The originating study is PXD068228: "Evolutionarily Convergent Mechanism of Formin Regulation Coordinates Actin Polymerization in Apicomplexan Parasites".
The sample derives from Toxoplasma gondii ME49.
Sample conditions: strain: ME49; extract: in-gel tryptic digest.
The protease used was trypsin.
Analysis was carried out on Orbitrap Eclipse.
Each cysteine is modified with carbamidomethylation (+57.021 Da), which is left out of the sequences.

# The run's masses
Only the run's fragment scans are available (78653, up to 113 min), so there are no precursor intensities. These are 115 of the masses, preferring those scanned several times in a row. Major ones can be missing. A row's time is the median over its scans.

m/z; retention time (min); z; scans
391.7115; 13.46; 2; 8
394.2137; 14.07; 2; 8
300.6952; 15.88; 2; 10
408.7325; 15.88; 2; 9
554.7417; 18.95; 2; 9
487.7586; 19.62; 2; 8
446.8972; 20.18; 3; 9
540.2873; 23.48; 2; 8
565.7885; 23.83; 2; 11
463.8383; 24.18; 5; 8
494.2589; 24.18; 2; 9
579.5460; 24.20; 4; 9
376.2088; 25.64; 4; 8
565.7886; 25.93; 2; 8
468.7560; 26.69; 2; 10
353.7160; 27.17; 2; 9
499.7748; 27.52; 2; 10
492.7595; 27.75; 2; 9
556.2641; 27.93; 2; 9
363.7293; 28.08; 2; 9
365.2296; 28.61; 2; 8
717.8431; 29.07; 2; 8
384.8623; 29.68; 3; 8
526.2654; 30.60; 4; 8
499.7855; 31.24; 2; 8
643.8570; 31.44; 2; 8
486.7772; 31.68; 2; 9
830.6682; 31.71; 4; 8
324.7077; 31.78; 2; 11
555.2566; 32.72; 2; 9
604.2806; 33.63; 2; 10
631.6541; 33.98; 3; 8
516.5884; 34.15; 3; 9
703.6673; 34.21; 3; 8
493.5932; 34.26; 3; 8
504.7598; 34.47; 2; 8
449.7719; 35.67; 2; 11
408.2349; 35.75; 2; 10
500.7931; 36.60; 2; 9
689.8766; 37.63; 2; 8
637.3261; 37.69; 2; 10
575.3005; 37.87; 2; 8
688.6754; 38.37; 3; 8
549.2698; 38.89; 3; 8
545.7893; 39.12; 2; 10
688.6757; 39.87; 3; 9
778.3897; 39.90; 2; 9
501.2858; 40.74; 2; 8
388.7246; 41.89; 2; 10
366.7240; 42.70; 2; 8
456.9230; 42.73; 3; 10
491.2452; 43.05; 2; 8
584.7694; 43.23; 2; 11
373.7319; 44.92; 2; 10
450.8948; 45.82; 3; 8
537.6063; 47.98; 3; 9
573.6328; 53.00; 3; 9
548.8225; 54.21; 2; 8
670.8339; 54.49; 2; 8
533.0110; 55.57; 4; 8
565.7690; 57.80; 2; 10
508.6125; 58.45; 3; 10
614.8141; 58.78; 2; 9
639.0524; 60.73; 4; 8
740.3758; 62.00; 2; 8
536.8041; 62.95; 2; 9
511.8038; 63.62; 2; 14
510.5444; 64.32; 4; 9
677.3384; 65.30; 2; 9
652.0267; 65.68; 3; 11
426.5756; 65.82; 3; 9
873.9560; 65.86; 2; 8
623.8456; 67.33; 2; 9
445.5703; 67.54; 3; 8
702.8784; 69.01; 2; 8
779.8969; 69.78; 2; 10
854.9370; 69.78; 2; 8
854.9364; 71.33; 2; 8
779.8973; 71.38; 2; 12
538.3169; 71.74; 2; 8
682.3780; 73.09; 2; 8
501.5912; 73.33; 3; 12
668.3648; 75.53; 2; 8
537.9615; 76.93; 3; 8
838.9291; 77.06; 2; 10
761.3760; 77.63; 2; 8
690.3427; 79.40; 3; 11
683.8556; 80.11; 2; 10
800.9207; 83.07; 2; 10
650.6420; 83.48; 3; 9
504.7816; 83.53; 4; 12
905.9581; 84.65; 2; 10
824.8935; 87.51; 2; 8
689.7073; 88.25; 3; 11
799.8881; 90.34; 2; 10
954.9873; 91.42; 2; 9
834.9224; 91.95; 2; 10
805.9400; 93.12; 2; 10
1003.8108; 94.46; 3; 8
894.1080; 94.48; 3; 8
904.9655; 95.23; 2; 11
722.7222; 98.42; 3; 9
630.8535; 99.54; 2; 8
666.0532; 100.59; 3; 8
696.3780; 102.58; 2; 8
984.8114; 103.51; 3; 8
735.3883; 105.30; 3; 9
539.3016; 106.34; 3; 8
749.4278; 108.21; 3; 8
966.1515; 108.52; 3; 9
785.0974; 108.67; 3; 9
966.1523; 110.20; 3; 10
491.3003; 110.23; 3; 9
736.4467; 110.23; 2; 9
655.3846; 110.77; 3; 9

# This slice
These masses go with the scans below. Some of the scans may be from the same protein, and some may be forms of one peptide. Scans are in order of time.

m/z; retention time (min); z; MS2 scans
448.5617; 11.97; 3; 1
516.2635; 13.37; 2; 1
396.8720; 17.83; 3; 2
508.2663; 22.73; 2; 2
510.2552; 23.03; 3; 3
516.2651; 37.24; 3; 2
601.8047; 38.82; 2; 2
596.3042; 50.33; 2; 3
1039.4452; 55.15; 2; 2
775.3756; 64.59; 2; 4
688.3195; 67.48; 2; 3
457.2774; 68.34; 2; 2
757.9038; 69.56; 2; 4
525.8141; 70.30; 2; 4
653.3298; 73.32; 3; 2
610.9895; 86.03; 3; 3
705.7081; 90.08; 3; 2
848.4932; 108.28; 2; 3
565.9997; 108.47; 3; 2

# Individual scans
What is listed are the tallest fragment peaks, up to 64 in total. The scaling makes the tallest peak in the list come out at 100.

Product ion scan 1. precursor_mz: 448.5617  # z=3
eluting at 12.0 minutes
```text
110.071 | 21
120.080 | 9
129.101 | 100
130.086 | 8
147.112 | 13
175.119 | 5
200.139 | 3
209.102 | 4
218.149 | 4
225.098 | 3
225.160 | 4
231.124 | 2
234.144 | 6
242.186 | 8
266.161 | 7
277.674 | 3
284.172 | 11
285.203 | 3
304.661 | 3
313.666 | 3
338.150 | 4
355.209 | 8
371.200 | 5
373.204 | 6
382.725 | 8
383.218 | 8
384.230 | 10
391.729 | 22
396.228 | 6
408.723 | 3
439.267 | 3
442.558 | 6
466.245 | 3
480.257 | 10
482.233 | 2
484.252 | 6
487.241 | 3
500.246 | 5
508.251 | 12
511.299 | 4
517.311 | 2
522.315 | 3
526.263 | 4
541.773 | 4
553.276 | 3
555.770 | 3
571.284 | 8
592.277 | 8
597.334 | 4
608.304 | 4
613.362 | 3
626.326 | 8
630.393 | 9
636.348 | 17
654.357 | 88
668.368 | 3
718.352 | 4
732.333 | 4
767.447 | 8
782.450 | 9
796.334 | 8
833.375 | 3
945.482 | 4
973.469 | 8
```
Rank 1: RKPEDFAEHSK
Estimated probability: 99%
Protein: NOL1/NOP2/sun family protein (TGME49_288530, S8EZR0)
Peak assignments: [(147.112, "y1"), (234.144, "y2"), (371.200, "y3"), (500.246, "y4"), (571.284, "y5"), (718.352, "y6"), (833.375, "y7"), (285.203, "b2"), (511.299, "b4"), (626.326, "b5"), (313.666, "b5++"), (973.469, "b8"), (487.241, "b8++"), (555.770, "b9++"), (129.101, "y1-H2O"), (130.086, "y1-NH3"), (482.233, "y4-H2O"), (553.276, "y5-H2O"), (304.661, "b5-H2O++"), (945.482, "a8"), (442.558, "precursor-H2O+++"), (110.071, "imm. H"), (120.080, "imm. F")]

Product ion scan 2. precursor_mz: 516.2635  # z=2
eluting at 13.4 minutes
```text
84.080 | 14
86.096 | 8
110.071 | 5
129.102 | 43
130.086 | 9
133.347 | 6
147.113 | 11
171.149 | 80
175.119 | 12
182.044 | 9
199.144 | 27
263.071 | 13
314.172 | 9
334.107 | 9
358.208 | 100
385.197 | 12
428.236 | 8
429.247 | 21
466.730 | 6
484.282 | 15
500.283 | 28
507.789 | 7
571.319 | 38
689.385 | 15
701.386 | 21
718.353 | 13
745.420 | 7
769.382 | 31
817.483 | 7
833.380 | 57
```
Rank 1: VVDM[Oxidation]AAAPGGK
Estimated probability: 99%
Protein: NOL1/NOP2/sun family protein (TGME49_288530, S8EZR0)
Peak assignments: [(147.113, "y1"), (358.208, "y4"), (429.247, "y5"), (500.283, "y6"), (571.319, "y7"), (718.353, "y8"), (833.380, "y9"), (466.730, "y10++"), (199.144, "b2"), (314.172, "b3"), (129.102, "y1-H2O"), (130.086, "y1-NH3"), (769.382, "y9-CH4SO"), (171.149, "a2"), (263.071, "int. DM[Oxidation]"), (334.107, "int. DM[Oxidation]A"), (84.080, "imm. K-NH3")]

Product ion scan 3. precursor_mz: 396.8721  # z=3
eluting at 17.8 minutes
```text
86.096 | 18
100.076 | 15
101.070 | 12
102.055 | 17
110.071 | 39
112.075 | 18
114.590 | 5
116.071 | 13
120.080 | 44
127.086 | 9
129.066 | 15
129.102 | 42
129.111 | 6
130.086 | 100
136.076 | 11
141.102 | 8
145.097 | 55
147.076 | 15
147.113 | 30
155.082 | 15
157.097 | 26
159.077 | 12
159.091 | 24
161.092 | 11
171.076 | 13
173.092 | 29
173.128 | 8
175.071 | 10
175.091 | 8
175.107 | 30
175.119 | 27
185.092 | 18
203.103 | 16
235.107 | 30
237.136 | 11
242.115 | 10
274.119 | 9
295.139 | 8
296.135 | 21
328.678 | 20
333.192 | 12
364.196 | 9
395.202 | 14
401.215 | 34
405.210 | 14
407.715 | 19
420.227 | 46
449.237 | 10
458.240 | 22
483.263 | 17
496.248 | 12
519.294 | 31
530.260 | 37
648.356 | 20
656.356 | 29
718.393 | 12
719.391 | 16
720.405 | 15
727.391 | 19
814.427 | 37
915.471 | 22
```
Rank 1: TTATSAHVSWK
Estimated probability: 99%
Protein: NOL1/NOP2/sun family protein (TGME49_288530, S8EZR0)
Peak assignments: [(147.113, "y1"), (333.192, "y2"), (420.227, "y3"), (519.294, "y4"), (656.356, "y5"), (328.678, "y5++"), (727.391, "y6"), (364.196, "y6++"), (814.427, "y7"), (407.715, "y7++"), (915.471, "y8"), (458.240, "y8++"), (203.103, "b2"), (129.102, "y1-H2O"), (130.086, "y1-NH3"), (449.237, "y8-H2O++"), (185.092, "b2-H2O"), (175.107, "a2"), (145.097, "int. TA-CO"), (155.082, "int. TA-H2O"), (159.077, "int. SA"), (173.092, "int. TA"), (237.136, "int. HV"), (274.119, "int. SW"), (296.135, "int. SAH"), (395.202, "int. SAHV"), (110.071, "imm. H"), (159.091, "imm. W")]

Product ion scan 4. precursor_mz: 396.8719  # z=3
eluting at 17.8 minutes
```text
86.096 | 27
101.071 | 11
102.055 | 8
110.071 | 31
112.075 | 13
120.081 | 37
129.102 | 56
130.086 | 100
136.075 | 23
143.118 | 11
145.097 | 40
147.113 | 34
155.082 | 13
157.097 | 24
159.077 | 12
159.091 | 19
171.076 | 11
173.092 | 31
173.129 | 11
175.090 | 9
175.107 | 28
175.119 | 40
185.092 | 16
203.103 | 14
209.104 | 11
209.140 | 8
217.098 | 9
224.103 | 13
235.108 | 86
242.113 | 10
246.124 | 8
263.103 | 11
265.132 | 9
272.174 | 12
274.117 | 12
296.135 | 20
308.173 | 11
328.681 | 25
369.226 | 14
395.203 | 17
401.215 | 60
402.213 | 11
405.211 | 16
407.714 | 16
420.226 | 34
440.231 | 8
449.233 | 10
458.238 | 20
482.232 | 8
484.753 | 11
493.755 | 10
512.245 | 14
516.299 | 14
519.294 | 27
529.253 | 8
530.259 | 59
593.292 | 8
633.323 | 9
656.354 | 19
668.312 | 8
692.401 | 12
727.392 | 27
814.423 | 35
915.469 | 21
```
The same precursor as scan 3 and at about the same time. Shared peaks include scan 3's y4, y5, y5++, y6, y7, y7++, y8 and y8++.
Rank 1: TTATSAHVSWK
Estimated probability: 99%
Protein: NOL1/NOP2/sun family protein (TGME49_288530, S8EZR0)
Peak assignments: [(147.113, "y1"), (420.226, "y3"), (519.294, "y4"), (656.354, "y5"), (328.681, "y5++"), (727.392, "y6"), (814.423, "y7"), (407.714, "y7++"), (915.469, "y8"), (458.238, "y8++"), (493.755, "y9++"), (203.103, "b2"), (129.102, "y1-H2O"), (130.086, "y1-NH3"), (402.213, "y3-H2O"), (449.233, "y8-H2O++"), (484.753, "y9-H2O++"), (185.092, "b2-H2O"), (175.107, "a2"), (296.135, "int. SAH"), (308.173, "int. AHV"), (395.203, "int. SAHV"), (110.071, "imm. H"), (159.091, "imm. W")]

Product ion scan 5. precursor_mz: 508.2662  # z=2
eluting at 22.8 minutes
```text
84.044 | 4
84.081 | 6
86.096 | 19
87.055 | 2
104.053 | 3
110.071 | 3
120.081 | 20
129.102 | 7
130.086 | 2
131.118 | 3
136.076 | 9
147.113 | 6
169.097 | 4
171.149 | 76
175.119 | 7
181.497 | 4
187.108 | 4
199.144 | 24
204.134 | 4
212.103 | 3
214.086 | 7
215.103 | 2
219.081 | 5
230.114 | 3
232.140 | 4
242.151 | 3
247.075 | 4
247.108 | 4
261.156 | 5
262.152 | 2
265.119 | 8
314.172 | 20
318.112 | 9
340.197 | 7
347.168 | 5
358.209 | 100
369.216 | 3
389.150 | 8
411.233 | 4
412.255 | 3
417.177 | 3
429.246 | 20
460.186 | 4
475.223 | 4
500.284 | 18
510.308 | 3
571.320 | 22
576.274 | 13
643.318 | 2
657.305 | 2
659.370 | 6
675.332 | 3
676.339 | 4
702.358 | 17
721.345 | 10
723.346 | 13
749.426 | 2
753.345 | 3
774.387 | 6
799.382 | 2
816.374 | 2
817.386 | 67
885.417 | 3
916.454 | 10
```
Compared with scan 2, this peptide measures about 15.99 Da lighter. Shared peaks include scan 2's b2, b3, y1, y4, y5, y6 and y7. Moved by the same mass: scan 2's y8 to 702.358, y9 to 817.386.
Rank 1: VVDMAAAPGGK
Estimated probability: 99%
Protein: NOL1/NOP2/sun family protein (TGME49_288530, S8EZR0)
Peak assignments: [(147.113, "y1"), (204.134, "y2"), (261.156, "y3"), (358.209, "y4"), (429.246, "y5"), (500.284, "y6"), (571.320, "y7"), (702.358, "y8"), (817.386, "y9"), (916.454, "y10"), (199.144, "b2"), (314.172, "b3"), (129.102, "y1-H2O"), (130.086, "y1-NH3"), (187.108, "y2-NH3"), (340.197, "y4-H2O"), (799.382, "y9-H2O"), (171.149, "a2"), (169.097, "int. AP"), (212.103, "int. PGG"), (215.103, "int. VD"), (219.081, "int. DM-CO"), (247.075, "int. DM"), (318.112, "int. DMA"), (389.150, "int. DMAA"), (84.081, "imm. K-NH3"), (104.053, "imm. M")]
Likely also present: EYFTQDGR, charge 2, m/z 508.23; its peaks: y1 175.119, y2 232.140, y3 347.168, y4 475.223, y5 576.274, y6 723.346

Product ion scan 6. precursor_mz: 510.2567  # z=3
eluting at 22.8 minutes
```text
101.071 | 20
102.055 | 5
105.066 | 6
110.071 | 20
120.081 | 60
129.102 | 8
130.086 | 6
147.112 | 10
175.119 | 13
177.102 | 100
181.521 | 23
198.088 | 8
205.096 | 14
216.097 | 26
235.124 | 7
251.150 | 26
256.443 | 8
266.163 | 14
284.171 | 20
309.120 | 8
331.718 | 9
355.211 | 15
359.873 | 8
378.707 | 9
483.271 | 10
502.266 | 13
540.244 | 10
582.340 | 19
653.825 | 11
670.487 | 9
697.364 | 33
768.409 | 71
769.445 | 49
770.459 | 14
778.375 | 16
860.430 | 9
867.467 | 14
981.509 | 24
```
Rank 1: GFQSQNVADVQAHK
Estimated probability: 99%
Protein: NOL1/NOP2/sun family protein (TGME49_288530, S8EZR0)
Peak assignments: [(147.112, "y1"), (284.171, "y2"), (355.211, "y3"), (483.271, "y4"), (582.340, "y5"), (697.364, "y6"), (768.409, "y7"), (867.467, "y8"), (981.509, "y9"), (205.096, "b2"), (129.102, "y1-H2O"), (130.086, "y1-NH3"), (266.163, "y2-H2O"), (653.825, "y12-H2O++"), (177.102, "a2"), (198.088, "int. QS-H2O"), (216.097, "int. QS"), (101.071, "imm. Q"), (110.071, "imm. H"), (120.081, "imm. F")]

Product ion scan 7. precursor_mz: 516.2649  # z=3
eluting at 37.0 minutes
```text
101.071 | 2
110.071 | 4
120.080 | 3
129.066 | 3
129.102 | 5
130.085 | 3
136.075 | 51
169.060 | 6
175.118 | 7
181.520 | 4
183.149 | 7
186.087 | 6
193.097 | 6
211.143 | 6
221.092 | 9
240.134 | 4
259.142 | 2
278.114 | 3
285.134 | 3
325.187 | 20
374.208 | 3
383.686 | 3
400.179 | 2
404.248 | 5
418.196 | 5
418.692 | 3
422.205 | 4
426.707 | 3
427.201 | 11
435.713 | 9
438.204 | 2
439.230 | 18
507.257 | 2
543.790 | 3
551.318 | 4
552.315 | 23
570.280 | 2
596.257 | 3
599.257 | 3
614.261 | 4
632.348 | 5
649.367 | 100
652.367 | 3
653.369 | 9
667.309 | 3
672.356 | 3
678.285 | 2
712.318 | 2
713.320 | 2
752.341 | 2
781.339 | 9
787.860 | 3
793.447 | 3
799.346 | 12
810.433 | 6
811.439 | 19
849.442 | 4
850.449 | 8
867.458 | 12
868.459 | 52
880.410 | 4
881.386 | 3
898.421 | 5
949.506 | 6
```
Rank 1: GQQFHNSVPLYTR
Estimated probability: 99%
Protein: NOL1/NOP2/sun family protein (TGME49_288530, S8EZR0)
Peak assignments: [(175.118, "y1"), (439.230, "y3"), (552.315, "y4"), (649.367, "y5"), (325.187, "y5++"), (949.506, "y8"), (543.790, "y9++"), (186.087, "b2"), (712.318, "b6"), (799.346, "b7"), (400.179, "b7++"), (898.421, "b8"), (259.142, "y2-NH3"), (422.205, "y3-NH3"), (632.348, "y5-NH3"), (672.356, "y11-H2O++"), (169.060, "b2-NH3"), (781.339, "b7-H2O"), (880.410, "b8-H2O"), (881.386, "b8-NH3"), (183.149, "int. PL-CO"), (211.143, "int. PL"), (285.134, "int. FH"), (374.208, "int. PLY"), (101.071, "imm. Q"), (110.071, "imm. H"), (120.080, "imm. F"), (136.075, "imm. Y")]
Likely also present: YGGTTFGSIK, charge 2, m/z 515.76; its peaks: b2 221.092, b3 278.114, y4 404.248, y5 551.318, y6 652.367, y8 810.433, y9 867.458

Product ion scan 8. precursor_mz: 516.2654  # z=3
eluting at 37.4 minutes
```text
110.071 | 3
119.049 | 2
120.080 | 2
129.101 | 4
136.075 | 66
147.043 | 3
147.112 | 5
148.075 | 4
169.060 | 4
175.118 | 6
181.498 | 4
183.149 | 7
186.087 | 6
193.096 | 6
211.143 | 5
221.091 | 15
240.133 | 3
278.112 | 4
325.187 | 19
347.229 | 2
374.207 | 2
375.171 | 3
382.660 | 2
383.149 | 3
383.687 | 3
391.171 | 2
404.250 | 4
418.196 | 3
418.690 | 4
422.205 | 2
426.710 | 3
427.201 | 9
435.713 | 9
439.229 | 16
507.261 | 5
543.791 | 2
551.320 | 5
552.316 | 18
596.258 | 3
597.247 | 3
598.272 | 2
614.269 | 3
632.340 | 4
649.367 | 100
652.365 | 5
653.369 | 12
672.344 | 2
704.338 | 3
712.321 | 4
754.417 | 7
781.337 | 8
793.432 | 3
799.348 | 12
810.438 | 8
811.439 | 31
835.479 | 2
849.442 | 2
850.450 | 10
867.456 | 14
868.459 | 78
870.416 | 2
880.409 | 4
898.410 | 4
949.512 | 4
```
Same precursor as scan 7 and at about the same time. The peaks in common include that scan's b8, y1, y3, y4, y5, y5++, y8 and y9++.
Rank 1: GQQFHNSVPLYTR
Estimated probability: 99%
Protein: NOL1/NOP2/sun family protein (TGME49_288530, S8EZR0)
Peak assignments: [(175.118, "y1"), (439.229, "y3"), (552.316, "y4"), (649.367, "y5"), (325.187, "y5++"), (835.479, "y7"), (949.512, "y8"), (543.791, "y9++"), (186.087, "b2"), (598.272, "b5"), (712.321, "b6"), (799.348, "b7"), (898.410, "b8"), (422.205, "y3-NH3"), (632.340, "y5-NH3"), (672.344, "y11-H2O++"), (169.060, "b2-NH3"), (781.337, "b7-H2O"), (391.171, "b7-H2O++"), (880.409, "b8-H2O"), (870.416, "a8"), (183.149, "int. PL-CO"), (211.143, "int. PL"), (374.207, "int. PLY"), (110.071, "imm. H"), (120.080, "imm. F"), (136.075, "imm. Y")]
Likely also present: YGGTTFGSIK, charge 2, m/z 515.76; its peaks: y1 147.112, b2 221.091, b3 278.112, y3 347.229, y4 404.250, y5 551.320, y6 652.365, y8 810.438, y9 867.456

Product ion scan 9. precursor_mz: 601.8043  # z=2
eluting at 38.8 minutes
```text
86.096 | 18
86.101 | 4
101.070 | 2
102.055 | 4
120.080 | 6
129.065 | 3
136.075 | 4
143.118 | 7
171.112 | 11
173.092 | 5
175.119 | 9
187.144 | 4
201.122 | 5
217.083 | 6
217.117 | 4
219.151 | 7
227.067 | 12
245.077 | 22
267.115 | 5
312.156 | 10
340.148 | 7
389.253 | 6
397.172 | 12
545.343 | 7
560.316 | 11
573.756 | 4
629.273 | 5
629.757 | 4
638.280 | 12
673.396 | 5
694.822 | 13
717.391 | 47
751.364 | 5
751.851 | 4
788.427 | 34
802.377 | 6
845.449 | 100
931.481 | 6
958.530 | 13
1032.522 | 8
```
Rank 1: EDIGADGGVITR
Estimated probability: 99%
Protein: NOL1/NOP2/sun family protein (TGME49_288530, S8EZR0)
Peak assignments: [(175.119, "y1"), (389.253, "y3"), (545.343, "y5"), (717.391, "y7"), (788.427, "y8"), (845.449, "y9"), (958.530, "y10"), (245.077, "b2"), (227.067, "b2-H2O"), (340.148, "b3-H2O"), (397.172, "b4-H2O"), (102.055, "a1"), (217.083, "a2"), (101.070, "int. GA-CO"), (129.065, "int. GA"), (143.118, "int. IG-CO"), (171.112, "int. IG"), (86.096, "imm. L/I")]

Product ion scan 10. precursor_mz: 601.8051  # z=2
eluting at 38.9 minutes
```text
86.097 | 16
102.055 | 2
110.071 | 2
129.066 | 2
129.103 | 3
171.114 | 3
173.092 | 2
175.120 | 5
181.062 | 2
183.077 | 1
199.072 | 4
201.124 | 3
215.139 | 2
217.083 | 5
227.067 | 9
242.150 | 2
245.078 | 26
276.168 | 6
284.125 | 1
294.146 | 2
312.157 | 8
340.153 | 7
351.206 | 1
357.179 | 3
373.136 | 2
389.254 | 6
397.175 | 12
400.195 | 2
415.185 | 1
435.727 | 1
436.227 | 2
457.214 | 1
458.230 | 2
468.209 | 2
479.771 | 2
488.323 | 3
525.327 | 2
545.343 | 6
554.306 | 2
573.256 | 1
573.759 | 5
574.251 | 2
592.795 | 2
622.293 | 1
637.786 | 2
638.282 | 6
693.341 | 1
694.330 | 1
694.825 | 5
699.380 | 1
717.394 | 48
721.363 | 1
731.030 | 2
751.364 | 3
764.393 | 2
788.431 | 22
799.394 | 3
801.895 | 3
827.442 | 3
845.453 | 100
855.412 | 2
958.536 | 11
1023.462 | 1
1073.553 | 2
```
The same precursor as scan 9 and at about the same time. The peaks in common include scan 9's b2, y1, y3, y5, y7, y8, y9 and y10.
Rank 1: EDIGADGGVITR
Estimated probability: 99%
Protein: NOL1/NOP2/sun family protein (TGME49_288530, S8EZR0)
Peak assignments: [(175.120, "y1"), (276.168, "y2"), (389.254, "y3"), (488.323, "y4"), (545.343, "y5"), (717.394, "y7"), (788.431, "y8"), (845.453, "y9"), (958.536, "y10"), (479.771, "y10++"), (245.078, "b2"), (415.185, "b4"), (699.380, "y7-H2O"), (827.442, "y9-H2O"), (227.067, "b2-H2O"), (340.153, "b3-H2O"), (397.175, "b4-H2O"), (468.209, "b5-H2O"), (102.055, "a1"), (217.083, "a2"), (129.066, "int. GA"), (171.114, "int. IG"), (215.139, "int. IT"), (242.150, "int. IGA"), (357.179, "int. DIGA"), (86.097, "imm. L/I")]

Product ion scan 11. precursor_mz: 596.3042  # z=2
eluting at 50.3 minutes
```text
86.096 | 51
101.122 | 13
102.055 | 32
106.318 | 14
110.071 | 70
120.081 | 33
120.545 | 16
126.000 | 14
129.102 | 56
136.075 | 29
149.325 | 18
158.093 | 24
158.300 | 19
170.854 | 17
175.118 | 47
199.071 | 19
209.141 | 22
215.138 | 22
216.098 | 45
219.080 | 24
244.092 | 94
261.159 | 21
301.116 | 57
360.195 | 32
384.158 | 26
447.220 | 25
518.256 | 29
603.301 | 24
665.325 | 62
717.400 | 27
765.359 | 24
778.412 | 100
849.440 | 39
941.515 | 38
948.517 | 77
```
Rank 1: NEGILFANDAK
Estimated probability: 99%
Protein: NOL1/NOP2/sun family protein (TGME49_288530, S8EZR0)
Peak assignments: [(447.220, "y4"), (518.256, "y5"), (665.325, "y6"), (778.412, "y7"), (948.517, "y9"), (244.092, "b2"), (301.116, "b3"), (129.102, "y1-H2O"), (216.098, "a2"), (261.159, "int. LF"), (86.096, "imm. L/I"), (102.055, "imm. E"), (120.081, "imm. F")]

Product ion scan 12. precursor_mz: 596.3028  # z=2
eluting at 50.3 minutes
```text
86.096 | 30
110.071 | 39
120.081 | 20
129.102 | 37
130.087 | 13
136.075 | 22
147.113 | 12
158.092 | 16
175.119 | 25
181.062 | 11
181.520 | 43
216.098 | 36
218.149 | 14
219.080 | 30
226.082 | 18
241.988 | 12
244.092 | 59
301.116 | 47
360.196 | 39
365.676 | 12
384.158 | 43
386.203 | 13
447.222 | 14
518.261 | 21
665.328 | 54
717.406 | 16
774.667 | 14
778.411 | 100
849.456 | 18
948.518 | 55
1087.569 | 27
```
Same precursor as scan 11 and at about the same time. Recurring here: scan 11's b2, b3, y4, y5, y6, y7 and y9.
Rank 1: NEGILFANDAK
Estimated probability: 99%
Protein: NOL1/NOP2/sun family protein (TGME49_288530, S8EZR0)
Peak assignments: [(147.113, "y1"), (218.149, "y2"), (447.222, "y4"), (518.261, "y5"), (665.328, "y6"), (778.411, "y7"), (948.518, "y9"), (244.092, "b2"), (301.116, "b3"), (129.102, "y1-H2O"), (130.087, "y1-NH3"), (226.082, "b2-H2O"), (216.098, "a2"), (86.096, "imm. L/I"), (120.081, "imm. F")]

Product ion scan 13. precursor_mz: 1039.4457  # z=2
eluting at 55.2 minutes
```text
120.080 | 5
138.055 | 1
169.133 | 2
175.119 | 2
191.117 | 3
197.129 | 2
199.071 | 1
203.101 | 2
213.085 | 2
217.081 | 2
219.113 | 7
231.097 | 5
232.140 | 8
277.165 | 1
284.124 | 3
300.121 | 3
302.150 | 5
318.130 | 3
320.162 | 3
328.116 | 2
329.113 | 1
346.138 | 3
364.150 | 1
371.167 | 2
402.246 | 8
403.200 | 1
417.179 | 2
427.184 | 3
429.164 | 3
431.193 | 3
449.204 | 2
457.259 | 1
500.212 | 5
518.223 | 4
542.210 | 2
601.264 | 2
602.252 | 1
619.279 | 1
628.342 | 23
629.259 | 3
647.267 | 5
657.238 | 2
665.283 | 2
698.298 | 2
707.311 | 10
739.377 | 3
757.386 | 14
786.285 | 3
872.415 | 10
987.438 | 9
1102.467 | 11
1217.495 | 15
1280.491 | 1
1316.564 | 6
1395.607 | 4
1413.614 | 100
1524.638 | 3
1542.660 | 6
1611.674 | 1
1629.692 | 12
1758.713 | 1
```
Rank 1: FATESEPVDDDDEPEGIGR
Estimated probability: 99%
Protein: NOL1/NOP2/sun family protein (TGME49_288530, S8EZR0)
Peak assignments: [(175.119, "y1"), (232.140, "y2"), (402.246, "y4"), (628.342, "y6"), (757.386, "y7"), (872.415, "y8"), (987.438, "y9"), (1102.467, "y10"), (1217.495, "y11"), (1316.564, "y12"), (1413.614, "y13"), (707.311, "y13++"), (1542.660, "y14"), (1629.692, "y15"), (219.113, "b2"), (320.162, "b3"), (449.204, "b4"), (665.283, "b6"), (739.377, "y7-H2O"), (1395.607, "y13-H2O"), (698.298, "y13-H2O++"), (1524.638, "y14-H2O"), (1611.674, "y15-H2O"), (302.150, "b3-H2O"), (431.193, "b4-H2O"), (518.223, "b5-H2O"), (647.267, "b6-H2O"), (191.117, "a2"), (169.133, "int. PV-CO"), (197.129, "int. PV"), (199.071, "int. ES-H2O"), (203.101, "int. TE-CO"), (213.085, "int. TE-H2O"), (217.081, "int. ES"), (231.097, "int. TE"), (284.124, "int. PEG"), (300.121, "int. TES-H2O"), (318.130, "int. TES"), (427.184, "int. PVDD"), (542.210, "int. PVDDD"), (657.238, "int. PVDDDD"), (120.080, "imm. F")]

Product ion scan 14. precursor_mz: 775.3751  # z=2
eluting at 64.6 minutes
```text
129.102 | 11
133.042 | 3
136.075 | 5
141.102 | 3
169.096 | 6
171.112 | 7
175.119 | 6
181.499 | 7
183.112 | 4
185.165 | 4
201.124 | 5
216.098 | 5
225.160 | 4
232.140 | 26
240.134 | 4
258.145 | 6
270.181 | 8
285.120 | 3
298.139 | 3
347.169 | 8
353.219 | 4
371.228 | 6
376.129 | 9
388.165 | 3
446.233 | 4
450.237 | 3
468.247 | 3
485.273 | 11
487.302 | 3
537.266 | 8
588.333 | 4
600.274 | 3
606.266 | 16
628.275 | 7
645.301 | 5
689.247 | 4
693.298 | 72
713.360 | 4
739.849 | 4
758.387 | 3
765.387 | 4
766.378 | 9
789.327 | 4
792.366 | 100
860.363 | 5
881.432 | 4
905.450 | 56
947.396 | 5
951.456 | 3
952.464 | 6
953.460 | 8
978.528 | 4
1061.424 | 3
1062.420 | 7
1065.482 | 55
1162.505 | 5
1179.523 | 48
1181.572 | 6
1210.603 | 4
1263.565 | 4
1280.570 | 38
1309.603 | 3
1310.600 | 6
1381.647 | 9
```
Rank 1: LGVTNCIVSCVDGR
Estimated probability: 99%
Protein: NOL1/NOP2/sun family protein (TGME49_288530, S8EZR0)
Peak assignments: [(175.119, "y1"), (232.140, "y2"), (347.169, "y3"), (446.233, "y4"), (606.266, "y5"), (693.298, "y6"), (792.366, "y7"), (905.450, "y8"), (1065.482, "y9"), (1179.523, "y10"), (1280.570, "y11"), (171.112, "b2"), (270.181, "b3"), (371.228, "b4"), (485.273, "b5"), (645.301, "b6"), (758.387, "b7"), (1162.505, "y10-NH3"), (353.219, "b4-H2O"), (468.247, "b5-NH3"), (628.275, "b6-NH3"), (766.378, "precursor-H2O++"), (183.112, "int. VT-H2O"), (201.124, "int. VT"), (216.098, "int. TN"), (240.134, "int. GVT-H2O"), (258.145, "int. GVT"), (376.129, "int. TNC"), (388.165, "int. NCI"), (133.042, "imm. C(cam)")]

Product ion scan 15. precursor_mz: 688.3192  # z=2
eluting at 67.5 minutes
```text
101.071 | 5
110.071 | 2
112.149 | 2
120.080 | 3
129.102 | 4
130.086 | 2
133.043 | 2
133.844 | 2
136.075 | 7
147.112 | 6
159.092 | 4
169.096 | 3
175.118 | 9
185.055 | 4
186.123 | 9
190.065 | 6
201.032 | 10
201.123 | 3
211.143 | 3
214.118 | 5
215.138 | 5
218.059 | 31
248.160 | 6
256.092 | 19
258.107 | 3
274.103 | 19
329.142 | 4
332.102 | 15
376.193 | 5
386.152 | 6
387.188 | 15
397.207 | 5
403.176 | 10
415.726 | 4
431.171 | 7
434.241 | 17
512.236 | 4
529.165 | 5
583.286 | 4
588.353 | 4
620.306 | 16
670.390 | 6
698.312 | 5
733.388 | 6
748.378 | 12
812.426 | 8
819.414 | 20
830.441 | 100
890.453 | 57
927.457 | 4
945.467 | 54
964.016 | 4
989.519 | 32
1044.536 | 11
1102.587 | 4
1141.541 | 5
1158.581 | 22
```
Rank 1: GCNVDPLGEWTK
Estimated probability: 99%
Protein: NOL1/NOP2/sun family protein (TGME49_288530, S8EZR0)
Peak assignments: [(147.112, "y1"), (248.160, "y2"), (434.241, "y3"), (620.306, "y5"), (733.388, "y6"), (830.441, "y7"), (415.726, "y7++"), (945.467, "y8"), (1044.536, "y9"), (1158.581, "y10"), (218.059, "b2"), (332.102, "b3"), (431.171, "b4"), (129.102, "y1-H2O"), (130.086, "y1-NH3"), (812.426, "y7-H2O"), (927.457, "y8-H2O"), (190.065, "a2"), (403.176, "a4"), (186.123, "int. NV-CO"), (211.143, "int. PL"), (214.118, "int. NV"), (397.207, "int. PLGE"), (583.286, "int. PLGEW"), (133.043, "imm. C(cam)"), (159.092, "imm. W")]
Likely also present: DSALVAACVLSNR, charge 2, m/z 688.35; its peaks: y1 175.118, b3 274.103, y3 376.193, b4 387.188, y6 748.378, y7 819.414, y8 890.453, y9 989.519

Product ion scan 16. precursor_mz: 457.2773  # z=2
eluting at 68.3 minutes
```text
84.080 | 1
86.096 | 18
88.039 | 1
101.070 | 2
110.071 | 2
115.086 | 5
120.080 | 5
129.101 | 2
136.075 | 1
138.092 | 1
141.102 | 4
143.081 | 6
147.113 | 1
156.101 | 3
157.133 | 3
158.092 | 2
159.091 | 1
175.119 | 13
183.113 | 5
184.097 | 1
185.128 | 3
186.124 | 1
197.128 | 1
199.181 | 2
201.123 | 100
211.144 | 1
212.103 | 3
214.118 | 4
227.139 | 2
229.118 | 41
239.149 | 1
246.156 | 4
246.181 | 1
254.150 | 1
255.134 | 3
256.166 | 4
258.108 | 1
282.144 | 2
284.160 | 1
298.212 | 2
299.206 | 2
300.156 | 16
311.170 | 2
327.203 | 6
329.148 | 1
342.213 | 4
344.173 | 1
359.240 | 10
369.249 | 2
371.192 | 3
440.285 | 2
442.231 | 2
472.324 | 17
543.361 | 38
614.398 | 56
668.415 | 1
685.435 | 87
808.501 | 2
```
Rank 1: DLAAALIAR
Estimated probability: 99%
Protein: NOL1/NOP2/sun family protein (TGME49_288530, S8EZR0)
Peak assignments: [(175.119, "y1"), (246.156, "y2"), (359.240, "y3"), (472.324, "y4"), (543.361, "y5"), (614.398, "y6"), (685.435, "y7"), (229.118, "b2"), (300.156, "b3"), (371.192, "b4"), (442.231, "b5"), (158.092, "y1-NH3"), (342.213, "y3-NH3"), (668.415, "y7-NH3"), (282.144, "b3-H2O"), (88.039, "a1"), (201.123, "a2"), (115.086, "int. AA-CO"), (143.081, "int. AA"), (157.133, "int. LA-CO"), (185.128, "int. LA"), (214.118, "int. AAA"), (256.166, "int. LAA"), (298.212, "int. ALI"), (327.203, "int. LAAA"), (369.249, "int. AALI"), (86.096, "imm. L/I")]

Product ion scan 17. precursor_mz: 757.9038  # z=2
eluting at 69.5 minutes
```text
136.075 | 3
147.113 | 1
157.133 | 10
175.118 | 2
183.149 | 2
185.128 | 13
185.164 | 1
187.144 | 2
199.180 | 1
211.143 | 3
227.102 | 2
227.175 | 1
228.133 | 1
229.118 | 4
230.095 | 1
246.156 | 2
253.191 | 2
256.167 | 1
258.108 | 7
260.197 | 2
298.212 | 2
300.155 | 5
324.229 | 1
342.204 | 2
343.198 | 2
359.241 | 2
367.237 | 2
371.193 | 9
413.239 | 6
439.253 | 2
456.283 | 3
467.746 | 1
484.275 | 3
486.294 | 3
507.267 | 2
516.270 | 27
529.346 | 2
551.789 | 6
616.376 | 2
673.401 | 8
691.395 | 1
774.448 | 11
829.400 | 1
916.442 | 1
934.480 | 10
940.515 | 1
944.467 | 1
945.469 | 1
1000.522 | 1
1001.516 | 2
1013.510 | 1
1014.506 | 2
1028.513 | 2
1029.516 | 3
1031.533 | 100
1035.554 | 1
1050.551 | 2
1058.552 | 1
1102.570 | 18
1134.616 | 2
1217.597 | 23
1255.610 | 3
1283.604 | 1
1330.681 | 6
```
Rank 1: ALLDAPCTGSGIIAR
Estimated probability: 99%
Protein: NOL1/NOP2/sun family protein (TGME49_288530, S8EZR0)
Peak assignments: [(175.118, "y1"), (246.156, "y2"), (359.241, "y3"), (529.346, "y5"), (616.376, "y6"), (673.401, "y7"), (774.448, "y8"), (934.480, "y9"), (467.746, "y9++"), (1031.533, "y10"), (516.270, "y10++"), (1102.570, "y11"), (551.789, "y11++"), (1217.597, "y12"), (1330.681, "y13"), (185.128, "b2"), (298.212, "b3"), (413.239, "b4"), (484.275, "b5"), (1014.506, "y10-NH3"), (507.267, "y10-H2O++"), (157.133, "a2"), (456.283, "a5"), (199.180, "int. LL-CO"), (227.175, "int. LL"), (229.118, "int. LD"), (300.155, "int. LDA"), (342.204, "int. LLD")]

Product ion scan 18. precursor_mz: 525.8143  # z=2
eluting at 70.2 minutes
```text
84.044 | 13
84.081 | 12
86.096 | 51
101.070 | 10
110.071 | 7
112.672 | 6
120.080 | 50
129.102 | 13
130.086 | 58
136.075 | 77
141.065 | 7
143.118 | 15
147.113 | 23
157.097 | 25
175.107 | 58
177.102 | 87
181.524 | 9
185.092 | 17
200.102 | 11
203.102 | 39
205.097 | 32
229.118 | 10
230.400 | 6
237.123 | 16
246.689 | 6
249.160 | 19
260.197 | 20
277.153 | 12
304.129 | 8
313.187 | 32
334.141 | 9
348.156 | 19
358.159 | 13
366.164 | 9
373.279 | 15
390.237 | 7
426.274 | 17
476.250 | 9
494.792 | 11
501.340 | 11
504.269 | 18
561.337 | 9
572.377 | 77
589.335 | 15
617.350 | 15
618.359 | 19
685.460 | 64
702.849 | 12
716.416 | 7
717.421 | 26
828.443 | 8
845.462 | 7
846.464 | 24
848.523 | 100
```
Rank 1: TTYIAQLLK
Estimated probability: 99%
Protein: NOL1/NOP2/sun family protein (TGME49_288530, S8EZR0)
Peak assignments: [(147.113, "y1"), (260.197, "y2"), (373.279, "y3"), (501.340, "y4"), (572.377, "y5"), (685.460, "y6"), (848.523, "y7"), (203.102, "b2"), (366.164, "b3"), (129.102, "y1-H2O"), (130.086, "y1-NH3"), (185.092, "b2-H2O"), (348.156, "b3-H2O"), (175.107, "a2"), (200.102, "int. AQ"), (249.160, "int. YI-CO"), (277.153, "int. YI"), (313.187, "int. IAQ"), (426.274, "int. IAQL"), (476.250, "int. YIAQ"), (84.044, "imm. Q-NH3"), (84.081, "imm. K-NH3"), (86.096, "imm. L/I"), (101.070, "imm. Q"), (136.075, "imm. Y")]

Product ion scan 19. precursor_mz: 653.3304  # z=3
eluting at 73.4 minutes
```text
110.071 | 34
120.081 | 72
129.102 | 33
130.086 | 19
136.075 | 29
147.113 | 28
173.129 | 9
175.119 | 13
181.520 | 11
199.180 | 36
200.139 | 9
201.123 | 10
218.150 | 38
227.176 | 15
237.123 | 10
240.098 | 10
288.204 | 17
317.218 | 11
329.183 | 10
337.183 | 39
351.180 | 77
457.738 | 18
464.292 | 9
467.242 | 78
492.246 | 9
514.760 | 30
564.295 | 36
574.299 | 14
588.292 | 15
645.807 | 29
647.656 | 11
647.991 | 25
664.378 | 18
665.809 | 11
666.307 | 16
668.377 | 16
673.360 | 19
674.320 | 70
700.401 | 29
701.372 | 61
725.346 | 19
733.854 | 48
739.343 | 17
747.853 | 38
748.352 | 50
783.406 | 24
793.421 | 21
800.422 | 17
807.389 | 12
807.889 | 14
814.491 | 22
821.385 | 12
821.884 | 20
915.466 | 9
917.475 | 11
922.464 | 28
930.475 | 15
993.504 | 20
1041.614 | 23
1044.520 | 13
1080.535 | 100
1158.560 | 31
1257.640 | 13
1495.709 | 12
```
Rank 1: RFYPHVNNFDGFFVAK
Estimated probability: 99%
Protein: NOL1/NOP2/sun family protein (TGME49_288530, S8EZR0)
Peak assignments: [(147.113, "y1"), (218.150, "y2"), (317.218, "y3"), (464.292, "y4"), (668.377, "y6"), (783.406, "y7"), (930.475, "y8"), (1044.520, "y9"), (1158.560, "y10"), (1257.640, "y11"), (467.242, "b3"), (564.295, "b4"), (351.180, "b5++"), (800.422, "b6"), (457.738, "b7++"), (514.760, "b8++"), (588.292, "b9++"), (645.807, "b10++"), (674.320, "b11++"), (747.853, "b12++"), (821.385, "b13++"), (129.102, "y1-H2O"), (130.086, "y1-NH3"), (200.139, "y2-H2O"), (201.123, "y2-NH3"), (665.809, "b11-NH3++"), (739.343, "b12-NH3++"), (647.656, "precursor-NH3+++"), (110.071, "imm. H"), (120.081, "imm. F"), (136.075, "imm. Y"), (666.307, "b11-NH3++ iso1"), (748.352, "b12++ iso1"), (821.884, "b13++ iso1")]

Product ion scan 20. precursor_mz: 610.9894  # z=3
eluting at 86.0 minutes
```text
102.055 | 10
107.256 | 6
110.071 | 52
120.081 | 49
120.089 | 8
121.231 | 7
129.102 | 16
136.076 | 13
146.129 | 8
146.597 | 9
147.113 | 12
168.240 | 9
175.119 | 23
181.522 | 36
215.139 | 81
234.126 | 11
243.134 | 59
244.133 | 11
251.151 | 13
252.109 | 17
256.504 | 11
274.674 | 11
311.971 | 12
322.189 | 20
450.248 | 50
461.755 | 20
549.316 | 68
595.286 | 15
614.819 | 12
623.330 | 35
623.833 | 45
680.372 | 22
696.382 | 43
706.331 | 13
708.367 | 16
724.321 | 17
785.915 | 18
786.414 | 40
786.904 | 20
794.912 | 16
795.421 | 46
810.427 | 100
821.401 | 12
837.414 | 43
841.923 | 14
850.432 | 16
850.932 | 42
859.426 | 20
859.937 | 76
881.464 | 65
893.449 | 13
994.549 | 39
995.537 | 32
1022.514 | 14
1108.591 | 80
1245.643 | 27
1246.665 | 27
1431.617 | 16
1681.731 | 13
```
Rank 1: IEETLHNLANFVQFR
Estimated probability: 99%
Protein: NOL1/NOP2/sun family protein (TGME49_288530, S8EZR0)
Peak assignments: [(175.119, "y1"), (322.189, "y2"), (450.248, "y3"), (549.316, "y4"), (696.382, "y5"), (810.427, "y6"), (881.464, "y7"), (994.549, "y8"), (1108.591, "y9"), (1245.643, "y10"), (623.330, "y10++"), (794.912, "y13++"), (243.134, "b2"), (837.414, "b7"), (614.819, "y10-NH3++"), (785.915, "y13-H2O++"), (850.432, "y14-H2O++"), (850.932, "y14-NH3++"), (215.139, "a2"), (251.151, "int. LH"), (252.109, "int. HN"), (102.055, "imm. E"), (110.071, "imm. H"), (120.081, "imm. F"), (623.833, "y10++ iso1")]

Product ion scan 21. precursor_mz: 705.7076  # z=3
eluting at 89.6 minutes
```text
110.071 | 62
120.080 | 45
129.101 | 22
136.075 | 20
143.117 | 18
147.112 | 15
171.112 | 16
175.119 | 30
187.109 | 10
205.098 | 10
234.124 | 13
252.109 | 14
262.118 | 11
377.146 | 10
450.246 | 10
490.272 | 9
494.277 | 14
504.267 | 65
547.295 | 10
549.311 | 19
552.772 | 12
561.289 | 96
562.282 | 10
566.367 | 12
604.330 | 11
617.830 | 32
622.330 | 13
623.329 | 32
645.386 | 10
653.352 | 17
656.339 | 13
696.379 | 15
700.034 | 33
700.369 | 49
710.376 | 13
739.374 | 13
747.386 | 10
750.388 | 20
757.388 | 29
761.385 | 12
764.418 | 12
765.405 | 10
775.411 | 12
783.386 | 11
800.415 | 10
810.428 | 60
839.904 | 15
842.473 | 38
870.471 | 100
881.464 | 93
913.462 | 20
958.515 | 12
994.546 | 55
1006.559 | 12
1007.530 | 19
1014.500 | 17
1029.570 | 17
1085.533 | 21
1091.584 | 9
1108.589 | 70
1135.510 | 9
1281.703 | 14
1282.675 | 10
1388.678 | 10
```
Relative to scan 20, the neutral mass is about 284.15 Da heavier. Recurring here: scan 20's y3, y4, y5, y6, y7, y8, y9 and y10++.
Rank 1: QRIEETLHNLANFVQFR
Estimated probability: 99%
Protein: NOL1/NOP2/sun family protein (TGME49_288530, S8EZR0)
Peak assignments: [(175.119, "y1"), (450.246, "y3"), (549.311, "y4"), (696.379, "y5"), (810.428, "y6"), (881.464, "y7"), (994.546, "y8"), (1108.589, "y9"), (623.329, "y10++"), (656.339, "b5"), (757.388, "b6"), (870.471, "b7"), (1007.530, "b8"), (504.267, "b8++"), (561.289, "b9++"), (617.830, "b10++"), (653.352, "b11++"), (710.376, "b12++"), (739.374, "b6-H2O"), (552.772, "b9-NH3++"), (842.473, "a7"), (700.034, "precursor-NH3+++"), (234.124, "int. NF-CO"), (252.109, "int. HN"), (262.118, "int. NF"), (110.071, "imm. H"), (120.080, "imm. F"), (700.369, "precursor-NH3+++ iso1")]

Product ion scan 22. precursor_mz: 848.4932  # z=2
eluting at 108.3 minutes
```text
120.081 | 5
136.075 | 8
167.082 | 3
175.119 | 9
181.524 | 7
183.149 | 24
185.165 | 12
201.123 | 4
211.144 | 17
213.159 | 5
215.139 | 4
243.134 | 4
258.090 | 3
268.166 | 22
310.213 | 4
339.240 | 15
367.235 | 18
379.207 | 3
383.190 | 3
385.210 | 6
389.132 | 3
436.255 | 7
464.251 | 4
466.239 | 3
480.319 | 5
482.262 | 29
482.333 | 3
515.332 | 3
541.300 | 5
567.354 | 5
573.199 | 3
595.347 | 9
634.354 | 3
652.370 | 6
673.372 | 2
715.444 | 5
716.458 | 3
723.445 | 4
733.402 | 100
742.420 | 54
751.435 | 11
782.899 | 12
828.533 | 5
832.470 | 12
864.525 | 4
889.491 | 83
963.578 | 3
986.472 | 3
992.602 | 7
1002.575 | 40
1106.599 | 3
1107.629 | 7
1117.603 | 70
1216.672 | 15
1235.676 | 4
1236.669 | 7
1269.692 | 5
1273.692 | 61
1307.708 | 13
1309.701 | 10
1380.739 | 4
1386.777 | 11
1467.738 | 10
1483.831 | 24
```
Rank 1: LVPLGVDIGVPGLSGFR
Estimated probability: 99%
Protein: NOL1/NOP2/sun family protein (TGME49_288530, S8EZR0)
Peak assignments: [(175.119, "y1"), (379.207, "y3"), (466.239, "y4"), (733.402, "y7"), (832.470, "y8"), (889.491, "y9"), (1002.575, "y10"), (1117.603, "y11"), (1216.672, "y12"), (1273.692, "y13"), (1386.777, "y14"), (1483.831, "y15"), (742.420, "y15++"), (213.159, "b2"), (310.213, "b3"), (480.319, "b5"), (864.525, "b9"), (185.165, "a2"), (183.149, "int. PL-CO"), (201.123, "int. LS"), (211.144, "int. PL"), (268.166, "int. PLG"), (367.235, "int. VPLG"), (385.210, "int. LGVD"), (482.262, "int. PLGVD"), (595.347, "int. PLGVDI"), (120.081, "imm. F")]

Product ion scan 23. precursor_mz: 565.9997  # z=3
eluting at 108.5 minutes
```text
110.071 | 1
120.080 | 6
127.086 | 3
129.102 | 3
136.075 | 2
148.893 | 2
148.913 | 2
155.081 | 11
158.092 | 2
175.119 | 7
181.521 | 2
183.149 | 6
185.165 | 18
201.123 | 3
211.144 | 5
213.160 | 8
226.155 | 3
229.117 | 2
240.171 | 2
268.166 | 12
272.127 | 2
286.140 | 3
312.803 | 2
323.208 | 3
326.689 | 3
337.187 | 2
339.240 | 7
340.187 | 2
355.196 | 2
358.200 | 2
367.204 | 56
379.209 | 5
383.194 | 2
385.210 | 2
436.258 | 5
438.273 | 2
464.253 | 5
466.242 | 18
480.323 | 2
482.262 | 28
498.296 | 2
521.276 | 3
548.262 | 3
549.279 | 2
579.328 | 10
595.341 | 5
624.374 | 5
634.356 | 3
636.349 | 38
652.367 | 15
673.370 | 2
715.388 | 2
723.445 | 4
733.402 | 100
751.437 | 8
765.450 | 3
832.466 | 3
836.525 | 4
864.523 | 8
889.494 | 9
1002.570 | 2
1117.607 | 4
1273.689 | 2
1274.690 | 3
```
Same neutral mass as scan 22, in a different charge state and at about the same time. Recurring here: that scan's y3, y4, y7, y8, y9, y10, y11 and y13.
Rank 1: LVPLGVDIGVPGLSGFR
Estimated probability: 99%
Protein: NOL1/NOP2/sun family protein (TGME49_288530, S8EZR0)
Peak assignments: [(175.119, "y1"), (379.209, "y3"), (466.242, "y4"), (579.328, "y5"), (636.349, "y6"), (733.402, "y7"), (367.204, "y7++"), (832.466, "y8"), (889.494, "y9"), (1002.570, "y10"), (1117.607, "y11"), (1273.689, "y13"), (213.160, "b2"), (480.323, "b5"), (864.523, "b9"), (158.092, "y1-NH3"), (715.388, "y7-H2O"), (358.200, "y7-H2O++"), (185.165, "a2"), (836.525, "a9"), (127.086, "int. PG-CO"), (155.081, "int. PG"), (183.149, "int. PL-CO"), (201.123, "int. LS"), (211.144, "int. PL"), (229.117, "int. DI"), (268.166, "int. PLG"), (272.127, "int. GVD"), (286.140, "int. DIG"), (355.196, "int. PGLS"), (385.210, "int. LGVD"), (482.262, "int. PLGVD"), (120.080, "imm. F"), (1274.690, "y13 iso1")]

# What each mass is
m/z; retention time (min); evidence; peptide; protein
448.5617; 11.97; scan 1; RKPEDFAEHSK; NOL1/NOP2/sun family protein (S8EZR0)
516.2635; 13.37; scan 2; VVDM[Oxidation]AAAPGGK; NOL1/NOP2/sun family protein (S8EZR0)
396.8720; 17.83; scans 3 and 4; TTATSAHVSWK; NOL1/NOP2/sun family protein (S8EZR0)
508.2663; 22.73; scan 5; VVDMAAAPGGK; NOL1/NOP2/sun family protein (S8EZR0)
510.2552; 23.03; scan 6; GFQSQNVADVQAHK; NOL1/NOP2/sun family protein (S8EZR0)
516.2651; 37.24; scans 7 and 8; GQQFHNSVPLYTR; NOL1/NOP2/sun family protein (S8EZR0)
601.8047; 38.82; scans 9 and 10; EDIGADGGVITR; NOL1/NOP2/sun family protein (S8EZR0)
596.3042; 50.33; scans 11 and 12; NEGILFANDAK; NOL1/NOP2/sun family protein (S8EZR0)
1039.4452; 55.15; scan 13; FATESEPVDDDDEPEGIGR; NOL1/NOP2/sun family protein (S8EZR0)
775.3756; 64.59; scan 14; LGVTNCIVSCVDGR; NOL1/NOP2/sun family protein (S8EZR0)
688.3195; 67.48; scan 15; GCNVDPLGEWTK; NOL1/NOP2/sun family protein (S8EZR0)
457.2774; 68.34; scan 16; DLAAALIAR; NOL1/NOP2/sun family protein (S8EZR0)
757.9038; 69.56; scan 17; ALLDAPCTGSGIIAR; NOL1/NOP2/sun family protein (S8EZR0)
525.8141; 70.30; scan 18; TTYIAQLLK; NOL1/NOP2/sun family protein (S8EZR0)
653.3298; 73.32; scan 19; RFYPHVNNFDGFFVAK; NOL1/NOP2/sun family protein (S8EZR0)
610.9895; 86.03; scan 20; IEETLHNLANFVQFR; NOL1/NOP2/sun family protein (S8EZR0)
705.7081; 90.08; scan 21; QRIEETLHNLANFVQFR; NOL1/NOP2/sun family protein (S8EZR0)
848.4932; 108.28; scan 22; LVPLGVDIGVPGLSGFR; NOL1/NOP2/sun family protein (S8EZR0)
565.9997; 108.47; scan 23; LVPLGVDIGVPGLSGFR; NOL1/NOP2/sun family protein (S8EZR0)

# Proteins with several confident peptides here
- Scans 1, 2, 3, 4, 5, 6, 7, 8, 9, 10, 11, 12, 13, 14, 15, 16, 17, 18, 19, 20, 21, 22 and 23: 17 peptides of NOL1/NOP2/sun family protein (TGME49_288530, S8EZR0). These scans cover residues 33-46, 55-65, 176-194, 220-236, 255-266, 326-346, 391-421, 435-448, 460-474, 482-492 and 542-587 of its 804 residues.